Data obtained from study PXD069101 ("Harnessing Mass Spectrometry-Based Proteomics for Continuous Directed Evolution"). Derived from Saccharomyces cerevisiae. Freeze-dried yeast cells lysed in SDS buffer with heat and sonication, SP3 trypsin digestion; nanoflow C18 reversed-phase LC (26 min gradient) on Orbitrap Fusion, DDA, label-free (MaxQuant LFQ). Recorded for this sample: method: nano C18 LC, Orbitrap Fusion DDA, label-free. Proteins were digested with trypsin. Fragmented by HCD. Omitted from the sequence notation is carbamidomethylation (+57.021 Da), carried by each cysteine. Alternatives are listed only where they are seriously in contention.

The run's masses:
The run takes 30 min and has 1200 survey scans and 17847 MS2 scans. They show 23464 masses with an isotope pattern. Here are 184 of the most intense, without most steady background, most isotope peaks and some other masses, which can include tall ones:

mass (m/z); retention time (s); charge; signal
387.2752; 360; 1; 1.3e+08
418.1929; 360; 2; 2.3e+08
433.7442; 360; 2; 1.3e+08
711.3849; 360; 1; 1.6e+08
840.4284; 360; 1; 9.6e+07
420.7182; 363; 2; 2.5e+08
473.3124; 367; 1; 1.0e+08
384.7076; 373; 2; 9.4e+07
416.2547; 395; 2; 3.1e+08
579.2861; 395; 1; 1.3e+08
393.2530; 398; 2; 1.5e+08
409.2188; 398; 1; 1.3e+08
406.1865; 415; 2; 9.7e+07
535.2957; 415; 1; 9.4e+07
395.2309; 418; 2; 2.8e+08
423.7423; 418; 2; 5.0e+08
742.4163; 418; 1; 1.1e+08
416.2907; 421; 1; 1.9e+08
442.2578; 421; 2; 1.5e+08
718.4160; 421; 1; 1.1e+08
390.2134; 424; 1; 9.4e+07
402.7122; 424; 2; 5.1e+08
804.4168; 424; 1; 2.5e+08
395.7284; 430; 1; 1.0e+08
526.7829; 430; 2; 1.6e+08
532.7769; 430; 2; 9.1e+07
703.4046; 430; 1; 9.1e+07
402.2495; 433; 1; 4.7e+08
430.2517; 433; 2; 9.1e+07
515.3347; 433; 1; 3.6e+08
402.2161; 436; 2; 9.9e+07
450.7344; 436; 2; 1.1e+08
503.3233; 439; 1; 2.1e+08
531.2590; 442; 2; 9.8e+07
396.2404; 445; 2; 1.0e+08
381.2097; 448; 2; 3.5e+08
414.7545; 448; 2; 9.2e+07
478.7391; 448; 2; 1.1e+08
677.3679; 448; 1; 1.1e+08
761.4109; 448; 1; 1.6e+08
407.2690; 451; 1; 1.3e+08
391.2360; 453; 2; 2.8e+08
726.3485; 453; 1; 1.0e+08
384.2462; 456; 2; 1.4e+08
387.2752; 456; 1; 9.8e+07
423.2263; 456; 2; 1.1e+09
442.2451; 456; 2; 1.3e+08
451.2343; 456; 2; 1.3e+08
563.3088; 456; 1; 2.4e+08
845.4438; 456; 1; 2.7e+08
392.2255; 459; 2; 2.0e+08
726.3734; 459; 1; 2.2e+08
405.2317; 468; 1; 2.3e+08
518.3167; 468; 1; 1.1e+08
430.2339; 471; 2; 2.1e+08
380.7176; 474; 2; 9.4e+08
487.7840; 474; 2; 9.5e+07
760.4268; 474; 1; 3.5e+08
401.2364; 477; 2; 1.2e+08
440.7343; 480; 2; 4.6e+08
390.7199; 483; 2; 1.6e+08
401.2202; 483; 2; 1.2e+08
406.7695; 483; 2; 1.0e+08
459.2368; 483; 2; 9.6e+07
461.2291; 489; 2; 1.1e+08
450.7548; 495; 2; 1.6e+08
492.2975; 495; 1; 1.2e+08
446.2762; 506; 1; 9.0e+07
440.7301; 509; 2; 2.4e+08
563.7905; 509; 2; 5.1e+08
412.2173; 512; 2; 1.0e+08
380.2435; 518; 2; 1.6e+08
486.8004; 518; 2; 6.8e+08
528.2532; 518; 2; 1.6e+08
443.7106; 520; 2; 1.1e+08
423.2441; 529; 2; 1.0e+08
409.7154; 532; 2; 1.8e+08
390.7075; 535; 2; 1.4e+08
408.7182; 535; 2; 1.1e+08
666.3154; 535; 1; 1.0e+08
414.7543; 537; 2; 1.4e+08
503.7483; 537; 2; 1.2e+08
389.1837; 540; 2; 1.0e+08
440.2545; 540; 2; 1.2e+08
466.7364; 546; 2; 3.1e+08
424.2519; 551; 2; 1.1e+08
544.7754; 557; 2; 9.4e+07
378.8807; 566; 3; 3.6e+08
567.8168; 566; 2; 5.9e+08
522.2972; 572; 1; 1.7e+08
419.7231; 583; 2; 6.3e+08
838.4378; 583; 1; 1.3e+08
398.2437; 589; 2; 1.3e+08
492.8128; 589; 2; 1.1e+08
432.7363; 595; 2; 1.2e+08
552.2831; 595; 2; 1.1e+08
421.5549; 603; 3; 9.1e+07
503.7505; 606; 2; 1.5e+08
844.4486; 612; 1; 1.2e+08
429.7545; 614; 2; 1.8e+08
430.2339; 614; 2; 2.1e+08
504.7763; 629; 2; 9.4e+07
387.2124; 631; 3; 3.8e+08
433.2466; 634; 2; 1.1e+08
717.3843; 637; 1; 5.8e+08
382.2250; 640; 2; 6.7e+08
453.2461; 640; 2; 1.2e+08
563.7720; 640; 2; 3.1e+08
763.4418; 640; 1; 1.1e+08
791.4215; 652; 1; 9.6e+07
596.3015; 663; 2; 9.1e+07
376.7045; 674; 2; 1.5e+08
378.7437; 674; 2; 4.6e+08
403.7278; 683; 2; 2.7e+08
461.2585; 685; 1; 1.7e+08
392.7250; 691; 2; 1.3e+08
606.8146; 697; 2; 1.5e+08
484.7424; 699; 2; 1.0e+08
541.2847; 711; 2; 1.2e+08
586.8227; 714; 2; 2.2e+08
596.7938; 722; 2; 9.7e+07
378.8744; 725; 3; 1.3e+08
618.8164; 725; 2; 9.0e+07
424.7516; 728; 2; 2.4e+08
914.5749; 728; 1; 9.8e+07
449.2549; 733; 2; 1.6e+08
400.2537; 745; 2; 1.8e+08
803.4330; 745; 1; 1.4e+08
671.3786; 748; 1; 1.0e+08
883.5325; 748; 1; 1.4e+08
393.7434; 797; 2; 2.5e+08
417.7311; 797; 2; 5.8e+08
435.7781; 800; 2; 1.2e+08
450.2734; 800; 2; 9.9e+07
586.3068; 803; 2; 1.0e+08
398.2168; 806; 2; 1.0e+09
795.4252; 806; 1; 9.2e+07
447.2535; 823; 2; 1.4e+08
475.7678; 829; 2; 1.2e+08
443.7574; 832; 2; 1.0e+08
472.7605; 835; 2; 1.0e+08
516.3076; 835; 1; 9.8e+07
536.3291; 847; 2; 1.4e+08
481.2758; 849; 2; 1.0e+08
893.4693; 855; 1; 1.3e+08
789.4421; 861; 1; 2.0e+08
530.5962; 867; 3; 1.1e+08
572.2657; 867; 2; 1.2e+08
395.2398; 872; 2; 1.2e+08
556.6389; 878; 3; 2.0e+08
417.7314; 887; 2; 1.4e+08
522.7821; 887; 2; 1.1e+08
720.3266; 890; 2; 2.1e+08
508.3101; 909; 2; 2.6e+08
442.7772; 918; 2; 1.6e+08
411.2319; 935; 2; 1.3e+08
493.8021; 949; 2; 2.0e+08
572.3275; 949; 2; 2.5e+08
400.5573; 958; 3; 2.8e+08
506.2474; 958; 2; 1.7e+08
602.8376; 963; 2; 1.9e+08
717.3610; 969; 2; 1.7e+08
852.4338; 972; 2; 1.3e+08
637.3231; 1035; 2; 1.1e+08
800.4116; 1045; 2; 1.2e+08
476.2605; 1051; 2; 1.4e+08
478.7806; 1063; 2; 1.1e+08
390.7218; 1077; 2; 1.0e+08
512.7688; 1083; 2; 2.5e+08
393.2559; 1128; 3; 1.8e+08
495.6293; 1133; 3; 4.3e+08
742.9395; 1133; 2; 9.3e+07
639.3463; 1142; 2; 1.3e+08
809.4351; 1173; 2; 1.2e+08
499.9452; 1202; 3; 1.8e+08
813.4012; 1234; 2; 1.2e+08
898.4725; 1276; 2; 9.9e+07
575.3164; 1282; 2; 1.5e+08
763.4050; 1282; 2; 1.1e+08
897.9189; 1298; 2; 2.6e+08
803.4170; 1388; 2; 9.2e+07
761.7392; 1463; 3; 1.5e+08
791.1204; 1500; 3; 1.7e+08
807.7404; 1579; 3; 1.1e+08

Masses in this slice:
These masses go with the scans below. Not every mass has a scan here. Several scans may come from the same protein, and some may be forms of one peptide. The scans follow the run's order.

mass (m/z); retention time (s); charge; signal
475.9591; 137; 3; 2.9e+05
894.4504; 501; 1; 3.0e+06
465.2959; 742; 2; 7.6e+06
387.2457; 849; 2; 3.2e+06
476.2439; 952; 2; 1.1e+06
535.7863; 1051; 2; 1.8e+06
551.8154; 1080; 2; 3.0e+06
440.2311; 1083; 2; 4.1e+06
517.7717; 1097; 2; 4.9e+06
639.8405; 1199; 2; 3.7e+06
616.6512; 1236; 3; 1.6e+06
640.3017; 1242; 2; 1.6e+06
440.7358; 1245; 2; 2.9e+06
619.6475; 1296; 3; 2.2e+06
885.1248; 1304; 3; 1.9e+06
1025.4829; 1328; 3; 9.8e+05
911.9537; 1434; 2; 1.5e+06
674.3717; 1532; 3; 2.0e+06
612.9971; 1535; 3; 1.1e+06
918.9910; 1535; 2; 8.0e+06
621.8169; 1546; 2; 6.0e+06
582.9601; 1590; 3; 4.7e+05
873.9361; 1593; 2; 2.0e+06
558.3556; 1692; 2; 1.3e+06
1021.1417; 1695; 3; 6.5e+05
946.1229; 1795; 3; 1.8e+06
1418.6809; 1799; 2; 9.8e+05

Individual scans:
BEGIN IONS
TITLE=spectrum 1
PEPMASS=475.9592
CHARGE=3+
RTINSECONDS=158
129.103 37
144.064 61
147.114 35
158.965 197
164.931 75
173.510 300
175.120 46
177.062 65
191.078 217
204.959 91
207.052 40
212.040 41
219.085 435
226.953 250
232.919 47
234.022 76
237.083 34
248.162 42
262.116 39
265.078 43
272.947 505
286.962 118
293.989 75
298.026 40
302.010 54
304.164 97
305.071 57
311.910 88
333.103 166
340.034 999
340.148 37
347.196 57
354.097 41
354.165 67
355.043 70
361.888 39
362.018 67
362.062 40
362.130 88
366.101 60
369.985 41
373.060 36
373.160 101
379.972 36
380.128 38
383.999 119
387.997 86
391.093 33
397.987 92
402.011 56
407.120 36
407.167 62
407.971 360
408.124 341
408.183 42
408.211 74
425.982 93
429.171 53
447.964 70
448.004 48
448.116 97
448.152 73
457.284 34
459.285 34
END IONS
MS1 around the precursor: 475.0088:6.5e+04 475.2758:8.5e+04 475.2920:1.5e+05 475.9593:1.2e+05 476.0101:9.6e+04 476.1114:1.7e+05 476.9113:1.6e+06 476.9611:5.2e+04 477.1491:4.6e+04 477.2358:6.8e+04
Assigned peaks: none
Peptide matches: no reliable match

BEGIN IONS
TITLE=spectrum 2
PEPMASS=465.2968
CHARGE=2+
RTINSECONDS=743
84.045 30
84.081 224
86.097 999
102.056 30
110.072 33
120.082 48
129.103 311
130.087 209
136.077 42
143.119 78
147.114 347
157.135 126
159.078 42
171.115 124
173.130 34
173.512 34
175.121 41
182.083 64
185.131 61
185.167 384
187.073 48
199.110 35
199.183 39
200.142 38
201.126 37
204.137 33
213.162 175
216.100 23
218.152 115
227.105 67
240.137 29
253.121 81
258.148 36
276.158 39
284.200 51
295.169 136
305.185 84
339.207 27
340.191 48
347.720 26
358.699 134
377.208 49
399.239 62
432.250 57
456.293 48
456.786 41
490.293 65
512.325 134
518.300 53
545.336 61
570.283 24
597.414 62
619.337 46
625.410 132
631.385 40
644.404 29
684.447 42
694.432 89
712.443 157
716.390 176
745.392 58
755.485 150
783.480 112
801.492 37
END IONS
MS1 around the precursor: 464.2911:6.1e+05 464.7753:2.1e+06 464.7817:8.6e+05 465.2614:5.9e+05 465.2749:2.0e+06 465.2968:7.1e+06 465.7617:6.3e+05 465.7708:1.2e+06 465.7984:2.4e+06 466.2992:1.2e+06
Assigned peaks:
* 84.045 = immonium E-H2O
* 84.081 = immonium K-NH3
* 86.097 = immonium L/I
* 102.056 = immonium E
* 129.103 = y1-H2O
* 130.087 = y1-NH3
* 147.114 = y1
* 159.078 = int(SA)
* 200.142 = y2-H2O
* 201.126 = y2-NH3
* 218.152 = y2
* 305.185 = y3
* 347.720 = b6-H2O^2+
* 399.239 = b3
* 456.293 = precursor-H2O^2+
* 456.786 = precursor-NH3^2+
* 512.325 = b4
* 597.414 = a5
* 625.410 = b5
* 684.447 = a6
* 694.432 = b6-H2O
* 712.443 = b6
* 755.485 = a7
* 783.480 = b7
Peptide matches: {"RLELLSAK": "near certain, 99%"}
Source protein: Sulfite reductase [NADPH] subunit beta (MET5, P47169)

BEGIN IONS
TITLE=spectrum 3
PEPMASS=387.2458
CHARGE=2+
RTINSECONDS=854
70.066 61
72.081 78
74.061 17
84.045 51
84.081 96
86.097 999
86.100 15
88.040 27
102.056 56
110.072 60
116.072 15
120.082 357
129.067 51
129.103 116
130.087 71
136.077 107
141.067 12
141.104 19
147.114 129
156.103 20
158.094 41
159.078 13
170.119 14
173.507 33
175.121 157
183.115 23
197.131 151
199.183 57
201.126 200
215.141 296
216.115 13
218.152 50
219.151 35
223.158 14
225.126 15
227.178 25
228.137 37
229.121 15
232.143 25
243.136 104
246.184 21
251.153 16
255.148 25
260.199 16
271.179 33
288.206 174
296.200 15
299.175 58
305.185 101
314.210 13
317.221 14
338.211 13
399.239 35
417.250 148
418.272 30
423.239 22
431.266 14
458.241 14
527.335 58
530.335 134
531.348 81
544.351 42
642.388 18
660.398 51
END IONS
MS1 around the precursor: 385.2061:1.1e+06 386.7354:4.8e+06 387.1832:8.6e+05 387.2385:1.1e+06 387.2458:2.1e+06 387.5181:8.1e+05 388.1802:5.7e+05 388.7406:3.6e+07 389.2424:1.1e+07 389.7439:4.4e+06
Compared with scan 2, the neutral mass is about 156.10 Da lighter. Shared peaks include that scan's y1, y2 and y3. Shifted by that mass: scan 2's b3 to 243.136 (b2 here).
Assigned peaks:
* 84.045 = immonium E-H2O
* 84.081 = immonium K-NH3
* 86.097 = immonium L/I
* 102.056 = immonium E
* 129.103 = y1-H2O
* 130.087 = y1-NH3
* 141.067 = int(SA-H2O)
* 147.114 = y1
* 159.078 = int(SA)
* 199.183 = int(LL-CO)
* 201.126 = y2-NH3
* 215.141 = a2
* 218.152 = y2
* 225.126 = b2-H2O
* 227.178 = int(LL)
* 243.136 = b2
* 296.200 = int(LLS-H2O)
* 305.185 = y3
* 314.210 = int(LLS)
* 338.211 = b3-H2O
* 418.272 = y4
* 642.388 = y6-H2O
* 660.398 = y6
Peptide matches: {"LELLSAK": "very likely, 85%", "LEILSAK": "long shot, 10%"}
I/L variants: identical fragment masses.
Source protein: Sulfite reductase [NADPH] subunit beta (MET5, P47169) (or a close relative)

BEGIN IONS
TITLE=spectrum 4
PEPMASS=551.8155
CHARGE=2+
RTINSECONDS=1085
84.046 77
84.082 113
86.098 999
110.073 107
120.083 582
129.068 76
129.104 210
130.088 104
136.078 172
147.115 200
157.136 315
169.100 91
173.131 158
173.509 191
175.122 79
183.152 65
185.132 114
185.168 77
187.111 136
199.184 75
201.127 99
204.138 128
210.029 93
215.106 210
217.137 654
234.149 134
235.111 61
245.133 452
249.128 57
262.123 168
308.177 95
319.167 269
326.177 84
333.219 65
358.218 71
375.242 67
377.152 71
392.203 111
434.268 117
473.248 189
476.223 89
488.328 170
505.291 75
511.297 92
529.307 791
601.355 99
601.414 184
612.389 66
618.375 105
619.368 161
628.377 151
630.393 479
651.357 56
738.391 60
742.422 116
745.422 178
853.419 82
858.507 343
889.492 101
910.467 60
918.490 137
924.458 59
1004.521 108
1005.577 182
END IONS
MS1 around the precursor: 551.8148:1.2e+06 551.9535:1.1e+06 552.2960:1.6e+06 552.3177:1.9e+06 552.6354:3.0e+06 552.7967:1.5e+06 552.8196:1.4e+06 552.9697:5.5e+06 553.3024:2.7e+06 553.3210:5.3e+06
Assigned peaks:
* 84.082 = immonium K-NH3
* 86.098 = immonium L/I
* 120.083 = immonium F
* 129.104 = y1-H2O
* 130.088 = y1-NH3
* 147.115 = y1
* 169.100 = int(VS-H2O)
* 173.131 = int(VT-CO)
* 187.111 = int(VS)
* 201.127 = int(VT)
* 217.137 = a2
* 234.149 = y2
* 245.133 = b2
* 326.177 = int(LDP)
* 333.219 = y3
* 358.218 = b3
* 434.268 = y4
* 473.248 = b4
* 630.393 = y6
* 651.357 = b6-H2O
* 745.422 = y7
* 858.507 = y8
* 1005.577 = y9
Peptide matches: {"PFLDPVTVSK": "near certain, 99%"}
Source protein: SEC14 cytosolic factor (SEC14, P24280) (or a close relative)

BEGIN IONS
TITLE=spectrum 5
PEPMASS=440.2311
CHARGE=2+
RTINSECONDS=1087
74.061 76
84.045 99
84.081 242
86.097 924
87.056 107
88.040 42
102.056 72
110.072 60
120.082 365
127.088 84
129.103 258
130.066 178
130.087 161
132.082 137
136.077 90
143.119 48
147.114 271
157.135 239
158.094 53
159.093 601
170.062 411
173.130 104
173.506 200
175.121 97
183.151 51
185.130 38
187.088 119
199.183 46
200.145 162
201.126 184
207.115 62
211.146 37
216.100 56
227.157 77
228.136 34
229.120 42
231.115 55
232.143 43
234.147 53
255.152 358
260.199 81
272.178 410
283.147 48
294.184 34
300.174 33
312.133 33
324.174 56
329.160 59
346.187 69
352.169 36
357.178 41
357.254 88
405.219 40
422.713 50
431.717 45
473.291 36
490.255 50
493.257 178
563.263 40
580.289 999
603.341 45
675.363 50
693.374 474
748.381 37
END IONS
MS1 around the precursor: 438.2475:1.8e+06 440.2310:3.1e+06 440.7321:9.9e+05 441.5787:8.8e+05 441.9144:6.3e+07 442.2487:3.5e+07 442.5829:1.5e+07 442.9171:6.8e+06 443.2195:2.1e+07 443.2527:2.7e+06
Assigned peaks:
* 86.097 = immonium L/I
* 87.056 = immonium N
* 120.082 = immonium F
* 158.094 = y1-NH3
* 159.093 = immonium W
* 173.130 = int(LS-CO)
* 175.121 = y1
* 201.126 = int(LS)
* 232.143 = y2
* 272.178 = a2
* 300.174 = b2
* 329.160 = y3-NH3
* 346.187 = y3
* 431.717 = precursor-NH3^2+
* 493.257 = y4
* 563.263 = y5-NH3
* 580.289 = y5
* 675.363 = y6-H2O
* 693.374 = y6
Peptide matches: {"WLSFNGR": "near certain, 99%"}
Source protein: Sulfite reductase [NADPH] subunit beta (MET5, P47169)

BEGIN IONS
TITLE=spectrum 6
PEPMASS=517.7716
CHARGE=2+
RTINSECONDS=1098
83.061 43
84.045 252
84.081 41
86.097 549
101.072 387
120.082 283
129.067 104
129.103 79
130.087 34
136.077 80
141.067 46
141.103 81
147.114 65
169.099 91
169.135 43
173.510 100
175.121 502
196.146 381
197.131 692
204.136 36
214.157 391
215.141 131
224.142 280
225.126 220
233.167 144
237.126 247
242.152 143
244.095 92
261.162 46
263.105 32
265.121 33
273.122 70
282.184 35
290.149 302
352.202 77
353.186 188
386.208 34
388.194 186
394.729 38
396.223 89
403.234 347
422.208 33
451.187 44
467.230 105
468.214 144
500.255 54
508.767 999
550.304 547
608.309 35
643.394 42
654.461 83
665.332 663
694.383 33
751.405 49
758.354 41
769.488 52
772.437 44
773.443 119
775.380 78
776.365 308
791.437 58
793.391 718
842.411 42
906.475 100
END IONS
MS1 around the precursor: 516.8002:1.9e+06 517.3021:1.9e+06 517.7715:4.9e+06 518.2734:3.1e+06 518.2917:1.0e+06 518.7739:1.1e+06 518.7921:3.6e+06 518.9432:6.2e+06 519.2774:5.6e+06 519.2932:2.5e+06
Assigned peaks:
* 84.045 = immonium Q-NH3
* 86.097 = immonium L/I
* 101.072 = a1
* 120.082 = immonium F
* 175.121 = y1
* 214.157 = a2
* 224.142 = b2-H2O
* 225.126 = b2-NH3
* 233.167 = int(FL-CO)
* 242.152 = b2
* 244.095 = int(QD)
* 261.162 = int(FL)
* 263.105 = int(DF)
* 273.122 = y2-NH3
* 290.149 = y2
* 352.202 = b3-H2O
* 353.186 = b3-NH3
* 386.208 = y3-NH3
* 388.194 = y6-H2O^2+
* 403.234 = y3
* 467.230 = b4-H2O
* 468.214 = b4-NH3
* 508.767 = precursor-H2O^2+
* 550.304 = y4
* 665.332 = y5
* 775.380 = y6-H2O
* 776.365 = y6-NH3
* 793.391 = y6
* 842.411 = b7-H2O
* 906.475 = y7
Peptide matches: {"QLQDFLDR": "near certain, 99%"}
Source protein: Sulfite reductase [NADPH] subunit beta (MET5, P47169)

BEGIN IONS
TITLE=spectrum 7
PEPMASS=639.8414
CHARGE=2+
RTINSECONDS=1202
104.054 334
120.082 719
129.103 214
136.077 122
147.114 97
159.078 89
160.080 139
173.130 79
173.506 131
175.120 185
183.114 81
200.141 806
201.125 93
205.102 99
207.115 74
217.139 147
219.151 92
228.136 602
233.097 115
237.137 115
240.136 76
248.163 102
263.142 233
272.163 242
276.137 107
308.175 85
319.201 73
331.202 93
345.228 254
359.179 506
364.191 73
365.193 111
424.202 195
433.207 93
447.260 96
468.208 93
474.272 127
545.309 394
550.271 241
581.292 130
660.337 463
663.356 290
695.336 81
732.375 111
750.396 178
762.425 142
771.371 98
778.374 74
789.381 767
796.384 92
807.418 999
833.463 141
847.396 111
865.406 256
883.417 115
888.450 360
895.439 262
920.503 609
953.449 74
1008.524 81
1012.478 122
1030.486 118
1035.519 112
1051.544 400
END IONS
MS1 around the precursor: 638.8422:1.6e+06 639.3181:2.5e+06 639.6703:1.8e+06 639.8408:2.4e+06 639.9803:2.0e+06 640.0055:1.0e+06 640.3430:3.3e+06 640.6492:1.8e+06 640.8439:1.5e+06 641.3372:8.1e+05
Assigned peaks:
* 104.054 = immonium M
* 136.077 = immonium Y
* 175.120 = y1
* 200.141 = a2
* 228.136 = b2
* 359.179 = b3
* 750.396 = y7
* 807.418 = y8
* 920.503 = y9
* 1051.544 = y10
Peptide matches: {"NLMLGGGYLGQR": "very likely, 85%", "anything else": "long shot, 15%"}
Source protein: Sulfite reductase [NADPH] subunit beta (MET5, P47169)

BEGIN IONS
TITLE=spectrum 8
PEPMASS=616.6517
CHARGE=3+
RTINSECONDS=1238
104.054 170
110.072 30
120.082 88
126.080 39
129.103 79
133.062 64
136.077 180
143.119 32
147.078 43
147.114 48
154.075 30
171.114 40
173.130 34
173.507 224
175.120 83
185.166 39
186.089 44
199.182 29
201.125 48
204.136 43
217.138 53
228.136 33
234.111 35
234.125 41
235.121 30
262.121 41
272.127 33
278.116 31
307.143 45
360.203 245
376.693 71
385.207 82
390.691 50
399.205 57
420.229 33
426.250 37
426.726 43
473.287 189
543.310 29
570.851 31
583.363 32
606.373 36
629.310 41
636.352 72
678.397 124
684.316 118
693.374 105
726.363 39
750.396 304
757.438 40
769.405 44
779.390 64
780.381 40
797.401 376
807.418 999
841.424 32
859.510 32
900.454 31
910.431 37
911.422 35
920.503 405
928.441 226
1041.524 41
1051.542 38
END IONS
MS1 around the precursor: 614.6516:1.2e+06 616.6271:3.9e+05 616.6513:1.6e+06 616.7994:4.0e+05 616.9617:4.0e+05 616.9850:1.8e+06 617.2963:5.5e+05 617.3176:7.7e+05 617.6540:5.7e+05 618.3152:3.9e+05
Relative to scan 7, the neutral mass is about 569.27 Da heavier. The peaks in common include that scan's y1, y7, y8, y9 and y10. Shifted by that mass: scan 7's b2 to 797.401 (b7 here), b3 to 928.441 (b8 here).
Assigned peaks:
* 104.054 = immonium M
* 110.072 = immonium H
* 136.077 = immonium Y
* 143.119 = int(LG-CO)
* 171.114 = int(LG)
* 175.120 = y1
* 186.089 = int(GQ)
* 228.136 = int(NL)
* 235.121 = int(PH)
* 278.116 = int(YN)
* 360.203 = y3
* 390.691 = b7-NH3^2+
* 399.205 = b7^2+
* 473.287 = y4
* 636.352 = y5
* 684.316 = b6
* 693.374 = y6
* 726.363 = int(PHTYNL)
* 750.396 = y7
* 769.405 = a7
* 779.390 = b7-H2O
* 780.381 = b7-NH3
* 797.401 = b7
* 807.418 = y8
* 910.431 = b8-H2O
* 911.422 = b8-NH3
* 920.503 = y9
* 928.441 = b8
* 1041.524 = b9
* 1051.542 = y10
Peptide matches: {"APHTYNLMLGGGYLGQR": "near certain, 99%"}
Source protein: Sulfite reductase [NADPH] subunit beta (MET5, P47169)

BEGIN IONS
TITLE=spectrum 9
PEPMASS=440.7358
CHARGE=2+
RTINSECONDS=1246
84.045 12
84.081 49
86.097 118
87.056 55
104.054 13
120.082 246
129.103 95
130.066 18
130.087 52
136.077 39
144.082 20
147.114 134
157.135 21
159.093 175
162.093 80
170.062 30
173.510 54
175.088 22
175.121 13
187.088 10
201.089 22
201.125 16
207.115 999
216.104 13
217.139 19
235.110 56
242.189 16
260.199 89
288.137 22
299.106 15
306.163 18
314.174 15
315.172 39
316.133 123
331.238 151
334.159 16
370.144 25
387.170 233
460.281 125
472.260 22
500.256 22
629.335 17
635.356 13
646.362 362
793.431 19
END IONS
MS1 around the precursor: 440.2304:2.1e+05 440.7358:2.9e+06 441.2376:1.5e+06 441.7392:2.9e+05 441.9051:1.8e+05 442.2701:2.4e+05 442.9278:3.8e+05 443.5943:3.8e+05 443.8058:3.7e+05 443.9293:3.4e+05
Assigned peaks:
* 84.045 = immonium E-H2O
* 84.081 = immonium K-NH3
* 86.097 = immonium L/I
* 120.082 = immonium F
* 129.103 = y1-H2O
* 130.087 = y1-NH3
* 147.114 = y1
* 159.093 = immonium W
* 201.089 = int(EA)
* 207.115 = a2
* 235.110 = b2
* 242.189 = y2-H2O
* 260.199 = y2
* 288.137 = int(WE-CO)
* 306.163 = int(FW-CO)
* 314.174 = int(EAL)
* 315.172 = y5-NH3^2+
* 316.133 = int(WE)
* 331.238 = y3
* 334.159 = int(FW)
* 387.170 = int(WEA)
* 460.281 = y4
* 500.256 = int(WEAL)
* 629.335 = y5-NH3
* 646.362 = y5
* 793.431 = y6
Peptide matches: {"SFWEALK": "near certain, 99%"}
Source protein: Sulfite reductase [NADPH] subunit beta (MET5, P47169)

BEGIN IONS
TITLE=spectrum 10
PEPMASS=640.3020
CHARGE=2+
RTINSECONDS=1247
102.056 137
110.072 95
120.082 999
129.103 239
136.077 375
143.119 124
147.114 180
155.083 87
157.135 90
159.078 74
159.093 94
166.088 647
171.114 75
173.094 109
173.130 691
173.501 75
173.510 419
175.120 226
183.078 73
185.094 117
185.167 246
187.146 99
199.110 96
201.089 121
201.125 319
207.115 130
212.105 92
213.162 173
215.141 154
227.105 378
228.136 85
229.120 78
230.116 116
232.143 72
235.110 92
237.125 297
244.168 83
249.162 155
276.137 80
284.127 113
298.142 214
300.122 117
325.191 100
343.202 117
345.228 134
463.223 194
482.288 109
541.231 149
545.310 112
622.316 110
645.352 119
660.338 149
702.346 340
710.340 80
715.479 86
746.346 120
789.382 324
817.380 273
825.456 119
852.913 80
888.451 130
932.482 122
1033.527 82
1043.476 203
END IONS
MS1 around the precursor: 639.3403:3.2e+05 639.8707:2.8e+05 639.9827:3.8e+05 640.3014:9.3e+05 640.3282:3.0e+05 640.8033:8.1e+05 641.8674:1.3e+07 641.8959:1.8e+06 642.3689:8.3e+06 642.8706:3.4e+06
Assigned peaks:
* 102.056 = immonium E
* 120.082 = immonium F
* 136.077 = immonium Y
* 166.088 = y1
* 237.125 = y2
* 249.162 = a2
* 284.127 = int(GPE)
* 298.142 = int(EAP)
* 463.223 = y4
* 746.346 = b7
* 789.382 = a8
* 817.380 = b8
* 1043.476 = b10
Peptide matches: {"YIGPEGEAPEAF": "likely, 65%", "anything else": "long shot, 35%"}
Source protein: SEC14 cytosolic factor (SEC14, P24280), if the peptide is right

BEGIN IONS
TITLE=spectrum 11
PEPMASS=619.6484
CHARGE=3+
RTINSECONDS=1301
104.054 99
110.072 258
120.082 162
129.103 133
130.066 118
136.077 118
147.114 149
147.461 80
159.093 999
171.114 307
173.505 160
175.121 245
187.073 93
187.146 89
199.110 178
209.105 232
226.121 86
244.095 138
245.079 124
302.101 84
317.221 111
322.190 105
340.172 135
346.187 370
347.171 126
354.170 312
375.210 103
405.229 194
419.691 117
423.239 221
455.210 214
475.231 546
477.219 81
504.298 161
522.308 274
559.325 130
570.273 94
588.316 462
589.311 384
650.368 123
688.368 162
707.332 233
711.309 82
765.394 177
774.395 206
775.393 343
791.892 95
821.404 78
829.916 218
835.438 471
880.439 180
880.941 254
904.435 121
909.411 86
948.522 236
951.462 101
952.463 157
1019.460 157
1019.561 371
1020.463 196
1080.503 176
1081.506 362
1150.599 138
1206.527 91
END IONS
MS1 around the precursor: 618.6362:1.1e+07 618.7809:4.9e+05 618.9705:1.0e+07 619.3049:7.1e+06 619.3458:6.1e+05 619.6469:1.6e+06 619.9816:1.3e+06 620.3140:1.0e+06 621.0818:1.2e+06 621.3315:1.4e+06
Assigned peaks:
* 104.054 = immonium M
* 110.072 = immonium H
* 120.082 = immonium F
* 129.103 = y1-H2O
* 147.114 = y1
* 159.093 = immonium W
* 171.114 = a2
* 199.110 = b2
* 244.095 = int(EN)
* 317.221 = y3
* 354.170 = b6^2+
* 419.691 = b7^2+
* 455.210 = b8^2+
* 559.325 = y5
* 570.273 = b5
* 688.368 = y6
* 707.332 = b6
* 821.404 = y14-NH3^2+
* 829.916 = y14^2+
* 835.438 = y7
* 880.439 = y15^2+
* 880.941 = y15^2+ M+1
* 909.411 = b8
* 948.522 = y8
* 1019.561 = y9
* 1150.599 = y10
Peptide matches: {"PTWANHMAIFENQGLK": "near certain, 99%"}
Source protein: Aspartate aminotransferase, cytoplasmic (AAT2, P23542)

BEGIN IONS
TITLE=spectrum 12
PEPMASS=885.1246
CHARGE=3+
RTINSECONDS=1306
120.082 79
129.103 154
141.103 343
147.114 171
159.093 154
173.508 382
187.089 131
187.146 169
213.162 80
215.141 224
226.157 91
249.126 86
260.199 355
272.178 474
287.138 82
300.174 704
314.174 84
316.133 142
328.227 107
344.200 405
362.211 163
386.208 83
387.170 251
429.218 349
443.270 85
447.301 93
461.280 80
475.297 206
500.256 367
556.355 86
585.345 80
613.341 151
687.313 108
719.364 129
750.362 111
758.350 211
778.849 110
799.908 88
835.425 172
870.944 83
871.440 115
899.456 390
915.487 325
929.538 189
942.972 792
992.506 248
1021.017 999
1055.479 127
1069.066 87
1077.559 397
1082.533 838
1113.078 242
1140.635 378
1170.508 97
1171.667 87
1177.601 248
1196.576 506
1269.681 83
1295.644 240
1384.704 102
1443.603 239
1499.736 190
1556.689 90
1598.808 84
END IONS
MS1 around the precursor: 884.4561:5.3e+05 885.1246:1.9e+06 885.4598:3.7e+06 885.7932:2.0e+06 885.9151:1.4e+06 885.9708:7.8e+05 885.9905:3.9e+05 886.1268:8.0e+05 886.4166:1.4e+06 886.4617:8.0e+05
Assigned peaks:
* 129.103 = y1-H2O
* 147.114 = y1
* 159.093 = immonium W
* 226.157 = int(PK)
* 260.199 = y2
* 272.178 = a2
* 287.138 = int(SGAA)
* 300.174 = b2
* 314.174 = int(EAL)
* 316.133 = int(WE)
* 387.170 = int(WEA)
* 429.218 = b3
* 500.256 = b4
* 585.345 = a5
* 613.341 = b5
* 719.364 = y6
* 799.908 = y14^2+
* 835.425 = y15^2+
* 870.944 = y16^2+
* 871.440 = y16^2+ M+1
* 899.456 = y17^2+
* 915.487 = y8
* 942.972 = y18^2+
* 992.506 = y19^2+
* 1021.017 = y20^2+
* 1077.559 = y21^2+
* 1113.078 = y22^2+
* 1140.635 = y10
* 1177.601 = y23^2+
* 1269.681 = y11
* 1384.704 = y12
* 1499.736 = y13
* 1598.808 = y14
Peptide matches: {"LWEALGVSGAAVDDEPKPVTNEDIK": "near certain, 99%"}
Source protein: Sulfite reductase [NADPH] subunit beta (MET5, P47169)

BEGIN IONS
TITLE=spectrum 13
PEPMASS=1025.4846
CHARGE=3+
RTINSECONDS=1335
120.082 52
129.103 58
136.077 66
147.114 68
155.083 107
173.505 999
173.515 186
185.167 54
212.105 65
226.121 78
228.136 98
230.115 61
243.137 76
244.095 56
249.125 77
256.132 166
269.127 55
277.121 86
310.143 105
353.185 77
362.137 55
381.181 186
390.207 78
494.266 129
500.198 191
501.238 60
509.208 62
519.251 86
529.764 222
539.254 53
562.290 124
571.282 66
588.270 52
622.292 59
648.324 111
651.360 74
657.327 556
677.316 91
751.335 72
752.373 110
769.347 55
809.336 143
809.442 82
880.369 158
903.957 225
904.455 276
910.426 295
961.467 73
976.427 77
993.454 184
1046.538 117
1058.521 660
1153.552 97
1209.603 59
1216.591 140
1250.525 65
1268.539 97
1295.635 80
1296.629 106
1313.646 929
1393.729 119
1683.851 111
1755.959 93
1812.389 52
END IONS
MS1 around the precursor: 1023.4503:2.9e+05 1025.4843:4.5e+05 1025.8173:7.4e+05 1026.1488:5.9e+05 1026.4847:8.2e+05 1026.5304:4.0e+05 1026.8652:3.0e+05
Assigned peaks:
* 120.082 = immonium F
* 129.103 = y1-H2O
* 136.077 = immonium Y
* 147.114 = y1
* 155.083 = int(PG)
* 226.121 = int(PQ)
* 228.136 = int(NL)
* 243.137 = int(LE)
* 249.125 = a2
* 256.132 = int(PGT)
* 269.127 = int(PGN)
* 277.121 = b2
* 310.143 = int(PPD)
* 353.185 = int(PGTP)
* 381.181 = int(PPDA)
* 390.207 = b3
* 494.266 = int(PPDAL)
* 500.198 = int(PQNC)
* 501.238 = b4-H2O
* 519.251 = b4
* 529.764 = y10^2+
* 562.290 = y5
* 571.282 = y11-H2O^2+
* 588.270 = b5-H2O
* 648.324 = y13-H2O^2+
* 657.327 = y13^2+
* 677.316 = y6
* 751.335 = b6-H2O
* 769.347 = b6
* 903.957 = y18^2+
* 904.455 = y18^2+ M+1
* 961.467 = y9
* 1058.521 = y10
* 1153.552 = y22^2+
* 1216.591 = y12
* 1250.525 = b10-H2O
* 1268.539 = b10
* 1295.635 = y13-H2O
* 1296.629 = y13-NH3
* 1313.646 = y13
Peptide matches: {"EFLESYPQNCPPDALPGTPGNLDSAQEK": "very likely, 90%"}
Source protein: SEC14 cytosolic factor (SEC14, P24280)

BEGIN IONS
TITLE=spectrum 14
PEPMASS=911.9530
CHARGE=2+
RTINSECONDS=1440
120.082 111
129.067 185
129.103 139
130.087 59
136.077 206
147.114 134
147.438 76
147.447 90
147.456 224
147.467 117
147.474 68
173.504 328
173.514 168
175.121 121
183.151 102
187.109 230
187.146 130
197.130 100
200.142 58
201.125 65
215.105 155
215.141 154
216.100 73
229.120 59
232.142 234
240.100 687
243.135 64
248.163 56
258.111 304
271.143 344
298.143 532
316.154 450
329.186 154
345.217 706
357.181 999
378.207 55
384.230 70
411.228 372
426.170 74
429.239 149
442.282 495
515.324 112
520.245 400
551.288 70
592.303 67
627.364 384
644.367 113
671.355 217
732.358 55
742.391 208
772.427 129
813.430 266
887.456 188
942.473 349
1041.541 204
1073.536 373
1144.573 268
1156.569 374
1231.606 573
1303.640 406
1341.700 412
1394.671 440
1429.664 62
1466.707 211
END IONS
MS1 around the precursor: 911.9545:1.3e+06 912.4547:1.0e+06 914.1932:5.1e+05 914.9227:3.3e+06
Assigned peaks:
* 129.103 = y1-H2O
* 130.087 = y1-NH3
* 136.077 = immonium Y
* 147.114 = y1
* 187.109 = a2
* 215.105 = b2
* 248.163 = y2
* 298.143 = b3-H2O
* 316.154 = b3
* 345.217 = y3
* 378.207 = int(TLY)
* 411.228 = b4-H2O
* 429.239 = b4
* 515.324 = y5
* 592.303 = b5
* 732.358 = b7-H2O
* 772.427 = y7
* 887.456 = y8
* 1073.536 = y9
* 1144.573 = y10
* 1231.606 = y11
* 1394.671 = y12
Peptide matches: {"DVTLYSAWDEQGLPTK": "near certain, 99%"}
Source protein: Cysteine--tRNA ligase (YNL247W, P53852)

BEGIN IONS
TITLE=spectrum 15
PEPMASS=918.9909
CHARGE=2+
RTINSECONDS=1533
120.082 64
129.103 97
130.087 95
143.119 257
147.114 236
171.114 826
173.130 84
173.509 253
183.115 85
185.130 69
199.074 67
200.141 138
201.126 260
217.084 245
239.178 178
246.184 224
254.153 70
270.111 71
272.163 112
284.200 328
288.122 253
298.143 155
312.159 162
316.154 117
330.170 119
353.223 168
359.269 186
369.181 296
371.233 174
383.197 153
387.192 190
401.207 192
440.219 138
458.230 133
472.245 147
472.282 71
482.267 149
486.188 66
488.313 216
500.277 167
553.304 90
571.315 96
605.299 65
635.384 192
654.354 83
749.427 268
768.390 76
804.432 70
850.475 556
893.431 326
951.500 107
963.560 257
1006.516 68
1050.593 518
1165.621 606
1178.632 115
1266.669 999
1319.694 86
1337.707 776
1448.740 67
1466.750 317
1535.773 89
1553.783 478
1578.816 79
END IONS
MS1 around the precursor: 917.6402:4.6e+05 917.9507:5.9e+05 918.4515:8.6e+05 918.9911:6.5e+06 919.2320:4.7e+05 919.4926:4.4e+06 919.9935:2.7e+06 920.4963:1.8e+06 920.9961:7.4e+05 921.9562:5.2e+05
Assigned peaks:
* 120.082 = immonium F
* 129.103 = y1-H2O
* 130.087 = y1-NH3
* 143.119 = a2
* 147.114 = y1
* 171.114 = b2
* 173.130 = int(LS-CO)
* 183.115 = int(LS-H2O)
* 185.130 = int(AL)
* 199.074 = int(SE-H2O)
* 201.126 = int(LS)
* 217.084 = int(SE)
* 246.184 = y2
* 254.153 = int(ALS-H2O)
* 270.111 = int(SEA-H2O)
* 272.163 = int(ALS)
* 284.200 = b3
* 288.122 = int(SEA)
* 298.143 = int(DSL-H2O)
* 312.159 = int(LSE-H2O)
* 316.154 = int(DSL)
* 330.170 = int(LSE)
* 353.223 = b4-H2O
* 359.269 = y3
* 371.233 = b4
* 401.207 = int(ALSE)
* 472.282 = a5
* 482.267 = b5-H2O
* 488.313 = y4
* 500.277 = b5
* 553.304 = b6-H2O
* 571.315 = b6
* 635.384 = y5
* 654.354 = b7-H2O
* 749.427 = y6
* 768.390 = y14-H2O^2+
* 850.475 = y7
* 963.560 = y8
* 1050.593 = y9
* 1165.621 = y10
* 1266.669 = y11
* 1319.694 = y12-H2O
* 1337.707 = y12
* 1448.740 = y13-H2O
* 1466.750 = y13
* 1535.773 = y14-H2O
* 1553.783 = y14
Peptide matches: {"VALSEATDSLTNFELVK": "near certain, 99%"}
Source protein: Sulfite reductase [NADPH] subunit beta (MET5, P47169)

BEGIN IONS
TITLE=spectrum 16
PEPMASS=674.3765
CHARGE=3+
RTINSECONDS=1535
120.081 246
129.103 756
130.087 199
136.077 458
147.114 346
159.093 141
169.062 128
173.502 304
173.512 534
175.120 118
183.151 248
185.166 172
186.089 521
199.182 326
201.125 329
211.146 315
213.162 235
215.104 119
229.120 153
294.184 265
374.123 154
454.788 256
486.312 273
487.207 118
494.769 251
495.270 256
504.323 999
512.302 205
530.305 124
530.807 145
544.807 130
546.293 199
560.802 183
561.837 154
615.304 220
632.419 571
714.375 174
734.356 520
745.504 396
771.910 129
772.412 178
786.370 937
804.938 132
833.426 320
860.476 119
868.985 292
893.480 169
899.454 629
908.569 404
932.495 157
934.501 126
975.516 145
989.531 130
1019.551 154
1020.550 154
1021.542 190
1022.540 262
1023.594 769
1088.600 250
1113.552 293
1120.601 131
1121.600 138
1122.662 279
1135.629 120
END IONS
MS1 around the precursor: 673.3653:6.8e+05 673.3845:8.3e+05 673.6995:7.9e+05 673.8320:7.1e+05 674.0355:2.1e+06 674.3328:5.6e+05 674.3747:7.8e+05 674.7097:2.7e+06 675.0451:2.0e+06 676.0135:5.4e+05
Assigned peaks:
* 120.081 = immonium F
* 129.103 = y1-H2O
* 130.087 = y1-NH3
* 136.077 = immonium Y
* 147.114 = y1
* 169.062 = b2-NH3
* 183.151 = int(PL-CO)
* 185.166 = int(IV-CO)
* 186.089 = b2
* 211.146 = int(PL)
* 213.162 = int(IV)
* 215.104 = int(VD)
* 294.184 = y2
* 374.123 = int(DEE)
* 454.788 = y7^2+
* 486.312 = y4-H2O
* 487.207 = int(DEEI)
* 504.323 = y4
* 512.302 = y8^2+
* 561.837 = y9^2+
* 632.419 = y5
* 745.504 = y6
* 786.370 = b7
* 804.938 = y13^2+
* 860.476 = y14-NH3^2+
* 868.985 = y14^2+
* 899.454 = b8
* 908.569 = y7
* 1023.594 = y8
* 1113.552 = b10
* 1122.662 = y9
Peptide matches: {"ANVKDEEIVDYIKPLFK": "near certain, 99%"}
Source protein: Sulfite reductase [NADPH] subunit beta (MET5, P47169)

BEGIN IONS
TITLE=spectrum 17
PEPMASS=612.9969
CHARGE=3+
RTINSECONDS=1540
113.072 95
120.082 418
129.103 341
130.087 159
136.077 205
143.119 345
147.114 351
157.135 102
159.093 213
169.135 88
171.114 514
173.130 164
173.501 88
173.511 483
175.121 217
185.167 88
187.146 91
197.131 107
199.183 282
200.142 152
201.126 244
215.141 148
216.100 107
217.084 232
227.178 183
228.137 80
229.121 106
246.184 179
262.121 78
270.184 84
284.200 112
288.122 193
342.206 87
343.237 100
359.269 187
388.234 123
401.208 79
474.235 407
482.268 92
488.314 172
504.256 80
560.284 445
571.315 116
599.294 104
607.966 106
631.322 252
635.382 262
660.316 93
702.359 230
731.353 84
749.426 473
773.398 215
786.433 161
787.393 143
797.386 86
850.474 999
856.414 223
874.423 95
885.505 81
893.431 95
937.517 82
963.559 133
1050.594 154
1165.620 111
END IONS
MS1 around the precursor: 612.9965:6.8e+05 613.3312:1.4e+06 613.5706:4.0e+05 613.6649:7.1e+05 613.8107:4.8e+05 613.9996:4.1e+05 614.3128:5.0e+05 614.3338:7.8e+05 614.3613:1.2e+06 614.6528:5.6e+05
The same neutral mass as scan 15, in a different charge state and at about the same time. Shared peaks include scan 15's y3, y4, y5, y6, y7, y8, y9 and y10.
Assigned peaks:
* 120.082 = immonium F
* 129.103 = y1-H2O
* 130.087 = y1-NH3
* 143.119 = a2
* 147.114 = y1
* 171.114 = b2
* 173.130 = int(LS-CO)
* 187.146 = int(LT-CO)
* 197.131 = int(LT-H2O)
* 201.126 = int(LS)
* 215.141 = int(LT)
* 216.100 = int(TN)
* 217.084 = int(SE)
* 246.184 = y2
* 262.121 = int(NF)
* 284.200 = b3
* 288.122 = int(SEA)
* 342.206 = int(ELV)
* 359.269 = y3
* 401.208 = int(ALSE)
* 482.268 = b5-H2O
* 488.314 = y4
* 571.315 = b6
* 635.382 = y5
* 749.426 = y6
* 787.393 = b8
* 850.474 = y7
* 856.414 = b9-H2O
* 874.423 = b9
* 963.559 = y8
* 1050.594 = y9
* 1165.620 = y10
Peptide matches: {"VALSEATDSLTNFELVK": "near certain, 99%"}
Source protein: Sulfite reductase [NADPH] subunit beta (MET5, P47169)

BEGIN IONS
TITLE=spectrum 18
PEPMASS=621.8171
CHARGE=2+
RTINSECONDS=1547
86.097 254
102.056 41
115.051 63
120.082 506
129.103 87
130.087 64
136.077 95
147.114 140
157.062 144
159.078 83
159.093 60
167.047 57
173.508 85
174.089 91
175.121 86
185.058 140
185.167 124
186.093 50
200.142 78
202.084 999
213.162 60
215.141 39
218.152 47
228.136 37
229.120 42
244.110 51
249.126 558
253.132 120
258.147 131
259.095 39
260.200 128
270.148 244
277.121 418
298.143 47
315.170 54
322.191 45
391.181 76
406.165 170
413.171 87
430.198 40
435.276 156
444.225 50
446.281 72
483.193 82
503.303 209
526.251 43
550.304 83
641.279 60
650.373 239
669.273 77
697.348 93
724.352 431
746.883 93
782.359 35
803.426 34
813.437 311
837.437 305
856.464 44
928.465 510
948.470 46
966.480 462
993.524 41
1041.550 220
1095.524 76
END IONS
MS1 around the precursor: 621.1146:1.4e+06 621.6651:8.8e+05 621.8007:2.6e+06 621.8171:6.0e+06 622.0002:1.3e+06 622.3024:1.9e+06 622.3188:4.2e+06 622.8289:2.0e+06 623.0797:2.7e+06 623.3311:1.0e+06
Assigned peaks:
* 86.097 = immonium L/I
* 120.082 = immonium F
* 129.103 = y1-H2O
* 130.087 = y1-NH3
* 136.077 = immonium Y
* 147.114 = y1
* 159.093 = immonium W
* 174.089 = a2
* 185.058 = b2-NH3
* 200.142 = int(NI-CO)
* 202.084 = b2
* 228.136 = int(NI)
* 229.120 = int(ID)
* 244.110 = int(GW)
* 260.200 = y2
* 298.143 = b3-NH3
* 315.170 = b3
* 391.181 = int(FGW)
* 413.171 = b4-NH3
* 430.198 = b4
* 446.281 = y3
* 483.193 = int(DYFG)
* 503.303 = y4
* 650.373 = y5
* 813.437 = y6
* 928.465 = y7
* 1041.550 = y8
Peptide matches: {"SNIDYFGWIK": "near certain, 99%"}
Source protein: Sulfite reductase [NADPH] subunit beta (MET5, P47169)

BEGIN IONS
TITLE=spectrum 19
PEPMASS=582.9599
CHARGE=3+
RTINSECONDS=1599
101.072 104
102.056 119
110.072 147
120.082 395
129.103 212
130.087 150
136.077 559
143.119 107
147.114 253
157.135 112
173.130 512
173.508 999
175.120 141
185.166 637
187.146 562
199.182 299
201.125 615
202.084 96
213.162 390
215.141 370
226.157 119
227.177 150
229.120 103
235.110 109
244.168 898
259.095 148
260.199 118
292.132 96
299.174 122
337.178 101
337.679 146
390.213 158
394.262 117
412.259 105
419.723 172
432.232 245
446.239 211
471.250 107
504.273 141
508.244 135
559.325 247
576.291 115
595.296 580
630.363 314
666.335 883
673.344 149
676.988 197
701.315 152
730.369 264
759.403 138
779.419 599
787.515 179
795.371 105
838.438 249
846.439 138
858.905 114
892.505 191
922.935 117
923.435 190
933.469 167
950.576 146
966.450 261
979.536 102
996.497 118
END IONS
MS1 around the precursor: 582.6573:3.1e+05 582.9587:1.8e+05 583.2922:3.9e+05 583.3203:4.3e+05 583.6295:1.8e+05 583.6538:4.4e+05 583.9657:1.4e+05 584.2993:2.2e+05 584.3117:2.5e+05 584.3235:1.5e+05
Assigned peaks:
* 101.072 = immonium Q
* 102.056 = immonium E
* 175.120 = y1
* 202.084 = b2
* 446.239 = y4
* 559.325 = y5
* 630.363 = y6
* 701.315 = b6
* 759.403 = y7
* 846.439 = y8
* 933.469 = y9
Peptide matches: {"SNELEQLSSEALEAAR": "very likely, 90%"}
Source protein: Large ribosomal subunit protein uL16 (RPL10, P41805)

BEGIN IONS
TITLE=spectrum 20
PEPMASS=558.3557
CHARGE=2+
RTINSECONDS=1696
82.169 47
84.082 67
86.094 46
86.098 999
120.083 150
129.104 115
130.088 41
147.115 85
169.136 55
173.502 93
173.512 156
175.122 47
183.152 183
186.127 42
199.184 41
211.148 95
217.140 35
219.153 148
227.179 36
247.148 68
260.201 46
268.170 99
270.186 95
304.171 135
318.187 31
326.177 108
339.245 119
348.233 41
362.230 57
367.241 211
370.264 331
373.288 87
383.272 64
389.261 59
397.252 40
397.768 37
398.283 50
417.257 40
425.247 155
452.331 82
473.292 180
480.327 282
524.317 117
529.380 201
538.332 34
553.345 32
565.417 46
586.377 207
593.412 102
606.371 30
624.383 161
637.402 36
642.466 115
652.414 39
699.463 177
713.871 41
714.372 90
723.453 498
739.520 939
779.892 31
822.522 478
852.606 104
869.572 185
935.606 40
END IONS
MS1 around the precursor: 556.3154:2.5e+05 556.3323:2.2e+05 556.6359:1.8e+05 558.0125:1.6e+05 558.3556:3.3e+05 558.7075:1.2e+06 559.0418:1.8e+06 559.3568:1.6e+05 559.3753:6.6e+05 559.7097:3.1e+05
Assigned peaks:
* 86.098 = immonium L/I
* 120.083 = immonium F
* 175.122 = y1
* 219.153 = a2
* 247.148 = b2
* 304.171 = b3
* 318.187 = int(FGL)
* 389.261 = a4
* 417.257 = b4
* 473.292 = y5
* 586.377 = y6
* 699.463 = y7
* 869.572 = y9
Peptide matches: {"VFGLILGALGR": "near certain, 99%"}
Source protein: 2-(3-amino-3-carboxypropyl)histidine synthase subunit 1 (DPH1, P40487)

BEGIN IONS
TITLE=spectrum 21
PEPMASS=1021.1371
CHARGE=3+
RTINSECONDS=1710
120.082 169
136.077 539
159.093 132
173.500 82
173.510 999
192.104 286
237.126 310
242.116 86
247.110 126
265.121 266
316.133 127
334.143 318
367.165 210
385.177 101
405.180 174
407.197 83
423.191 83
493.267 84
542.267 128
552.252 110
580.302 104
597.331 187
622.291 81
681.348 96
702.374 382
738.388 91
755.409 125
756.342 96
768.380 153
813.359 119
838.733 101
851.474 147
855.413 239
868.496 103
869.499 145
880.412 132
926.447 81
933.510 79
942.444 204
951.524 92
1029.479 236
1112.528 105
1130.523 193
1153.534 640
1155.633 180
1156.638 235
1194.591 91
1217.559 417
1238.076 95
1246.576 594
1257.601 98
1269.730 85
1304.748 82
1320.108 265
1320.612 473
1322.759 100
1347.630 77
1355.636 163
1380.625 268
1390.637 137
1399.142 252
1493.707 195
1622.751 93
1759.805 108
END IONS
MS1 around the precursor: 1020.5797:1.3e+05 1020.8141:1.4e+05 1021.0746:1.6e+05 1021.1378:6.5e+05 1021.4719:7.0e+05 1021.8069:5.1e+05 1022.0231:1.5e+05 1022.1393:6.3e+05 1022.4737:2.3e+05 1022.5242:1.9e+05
Assigned peaks:
* 120.082 = immonium F
* 136.077 = immonium Y
* 159.093 = immonium W
* 237.126 = a2
* 247.110 = b2-H2O
* 265.121 = b2
* 334.143 = b3-H2O
* 405.180 = b4-H2O
* 407.197 = int(TSAF)
* 423.191 = b4
* 493.267 = y5
* 552.252 = b5-H2O
* 580.302 = y6
* 681.348 = y7
* 756.342 = b6
* 768.380 = y8
* 813.359 = b7
* 855.413 = y9
* 880.412 = y17^2+
* 942.444 = y10
* 1029.479 = y11
* 1130.523 = y12
* 1153.534 = y22^2+
* 1217.559 = y13
* 1246.576 = y23^2+
* 1320.108 = y24^2+
* 1320.612 = y24^2+ M+1
* 1355.636 = y25^2+
* 1380.625 = y14
* 1390.637 = y26-NH3^2+
* 1399.142 = y26^2+
* 1493.707 = y15
* 1622.751 = y16
* 1759.805 = y17
Peptide matches: {"YTSAFWGENFVHELYSTSSSSTSSSATK": "near certain, 99%"}
Source protein: Alpha,alpha-trehalose-phosphate synthase [UDP-forming] 56 kDa subunit (TPS1, Q00764)

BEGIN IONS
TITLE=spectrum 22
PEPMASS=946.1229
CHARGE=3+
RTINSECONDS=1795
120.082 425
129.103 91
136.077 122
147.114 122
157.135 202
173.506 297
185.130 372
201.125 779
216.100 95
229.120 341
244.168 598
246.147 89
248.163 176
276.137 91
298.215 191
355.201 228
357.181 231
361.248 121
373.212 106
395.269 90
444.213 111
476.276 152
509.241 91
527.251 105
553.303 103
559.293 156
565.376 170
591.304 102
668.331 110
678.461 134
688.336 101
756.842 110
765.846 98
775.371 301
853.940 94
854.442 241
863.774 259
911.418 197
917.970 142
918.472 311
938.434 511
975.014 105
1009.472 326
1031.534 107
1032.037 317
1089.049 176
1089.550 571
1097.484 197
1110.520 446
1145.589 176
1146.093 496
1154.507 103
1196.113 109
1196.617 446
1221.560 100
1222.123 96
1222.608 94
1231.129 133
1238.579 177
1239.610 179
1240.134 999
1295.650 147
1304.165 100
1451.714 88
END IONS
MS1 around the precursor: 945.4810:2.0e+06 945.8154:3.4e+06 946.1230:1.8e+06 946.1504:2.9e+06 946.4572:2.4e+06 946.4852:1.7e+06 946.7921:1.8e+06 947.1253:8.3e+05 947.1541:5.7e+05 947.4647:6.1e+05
Assigned peaks:
* 120.082 = immonium F
* 129.103 = y1-H2O
* 136.077 = immonium Y
* 147.114 = y1
* 157.135 = a2
* 185.130 = b2
* 244.168 = y2
* 298.215 = b3
* 355.201 = y3-H2O
* 373.212 = y3
* 395.269 = b4
* 553.303 = int(PLGLGD)
* 559.293 = y4
* 565.376 = b6
* 678.461 = b7
* 688.336 = y5
* 775.371 = y6
* 938.434 = y7
* 1009.472 = y8
* 1110.520 = y9
* 1221.560 = y22^2+
* 1238.579 = y10
* 1451.714 = b15
Peptide matches: {"ALIPLGLGDDQDADGFQTAYSEWEPK": "near certain, 99%"}
Source protein: Sulfite reductase [NADPH] subunit beta (MET5, P47169)

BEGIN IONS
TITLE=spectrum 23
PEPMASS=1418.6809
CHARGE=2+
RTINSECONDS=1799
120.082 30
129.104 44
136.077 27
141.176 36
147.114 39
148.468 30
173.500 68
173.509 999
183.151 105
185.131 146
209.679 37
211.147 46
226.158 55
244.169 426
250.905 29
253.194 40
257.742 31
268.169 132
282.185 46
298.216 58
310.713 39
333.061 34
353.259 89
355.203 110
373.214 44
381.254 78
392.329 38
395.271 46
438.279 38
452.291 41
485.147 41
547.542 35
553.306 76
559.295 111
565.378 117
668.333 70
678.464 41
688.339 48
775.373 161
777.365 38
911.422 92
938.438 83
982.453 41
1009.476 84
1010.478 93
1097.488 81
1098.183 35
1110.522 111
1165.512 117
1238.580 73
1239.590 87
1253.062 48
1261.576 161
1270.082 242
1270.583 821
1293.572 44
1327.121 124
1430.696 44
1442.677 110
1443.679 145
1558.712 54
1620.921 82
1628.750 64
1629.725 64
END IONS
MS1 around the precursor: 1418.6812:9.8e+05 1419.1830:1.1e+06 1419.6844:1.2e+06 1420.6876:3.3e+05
Same neutral mass as scan 22, at another charge and at about the same time. Shared peaks include scan 22's y3, y4, y5, y6, y7, y8, y9 and y10.
Assigned peaks:
* 120.082 = immonium F
* 129.104 = y1-H2O
* 136.077 = immonium Y
* 147.114 = y1
* 185.131 = b2
* 226.158 = y2-H2O
* 244.169 = y2
* 268.169 = int(PLG)
* 298.216 = b3
* 355.203 = y3-H2O
* 373.214 = y3
* 381.254 = int(IPLG)
* 395.271 = b4
* 438.279 = int(PLGLG)
* 553.306 = int(PLGLGD)
* 559.295 = y4
* 565.378 = b6
* 678.464 = b7
* 688.339 = y5
* 775.373 = y6
* 938.438 = y7
* 1009.476 = y8
* 1010.478 = y8 M+1
* 1110.522 = y9
* 1238.580 = y10
* 1239.590 = y10 M+1
* 1261.576 = y23-NH3^2+
* 1270.082 = y23^2+
* 1442.677 = y12
* 1443.679 = y12 M+1
* 1628.750 = y14
Peptide matches: {"ALIPLGLGDDQDADGFQTAYSEWEPK": "near certain, 99%"}
Source protein: Sulfite reductase [NADPH] subunit beta (MET5, P47169)

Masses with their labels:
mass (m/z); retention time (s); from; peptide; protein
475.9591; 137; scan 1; unknown; -
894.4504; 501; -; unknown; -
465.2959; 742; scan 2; RLELLSAK; MET5
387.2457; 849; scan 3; LELLSAK; MET5 (or a close relative)
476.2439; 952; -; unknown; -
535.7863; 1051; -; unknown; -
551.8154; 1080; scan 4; PFLDPVTVSK; SEC14 (or a close relative)
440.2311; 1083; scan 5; WLSFNGR; MET5
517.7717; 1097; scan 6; QLQDFLDR; MET5
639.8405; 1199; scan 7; NLMLGGGYLGQR; MET5
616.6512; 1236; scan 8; APHTYNLMLGGGYLGQR; MET5
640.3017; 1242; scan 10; YIGPEGEAPEAF (uncertain); SEC14, if the peptide is right
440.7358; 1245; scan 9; SFWEALK; MET5
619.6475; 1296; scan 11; PTWANHMAIFENQGLK; AAT2
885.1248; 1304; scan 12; LWEALGVSGAAVDDEPKPVTNEDIK; MET5
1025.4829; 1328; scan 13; EFLESYPQNCPPDALPGTPGNLDSAQEK; SEC14
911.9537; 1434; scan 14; DVTLYSAWDEQGLPTK; YNL247W
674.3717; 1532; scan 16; ANVKDEEIVDYIKPLFK; MET5
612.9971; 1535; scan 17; VALSEATDSLTNFELVK; MET5
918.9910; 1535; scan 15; VALSEATDSLTNFELVK; MET5
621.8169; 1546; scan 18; SNIDYFGWIK; MET5
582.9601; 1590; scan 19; SNELEQLSSEALEAAR; RPL10
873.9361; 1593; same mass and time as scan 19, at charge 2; SNELEQLSSEALEAAR; RPL10
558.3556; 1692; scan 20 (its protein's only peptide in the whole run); VFGLILGALGR; DPH1 (rests on one peptide)
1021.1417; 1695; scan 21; YTSAFWGENFVHELYSTSSSSTSSSATK; TPS1
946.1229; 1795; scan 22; ALIPLGLGDDQDADGFQTAYSEWEPK; MET5
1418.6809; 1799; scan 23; ALIPLGLGDDQDADGFQTAYSEWEPK; MET5

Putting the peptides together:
- Scans 2, 3, 5, 6, 7, 8, 9, 12, 15, 16, 17, 18, 22 and 23: 12 peptides of Sulfite reductase [NADPH] subunit beta (MET5, P47169). These scans cover residues 180-196, 423-429, 625-632, 748-754, 796-854, 1202-1211, 1363-1379 and 1386-1402 of its 1442 residues. 1 of the peptides could also come from a close relative.
- Scans 4 and 13: 2 peptides of SEC14 cytosolic factor (SEC14, P24280). These scans cover residues 8-35 and 230-239 of its 304 residues. 1 of the peptides could also come from a close relative. Scan 10 may belong here too.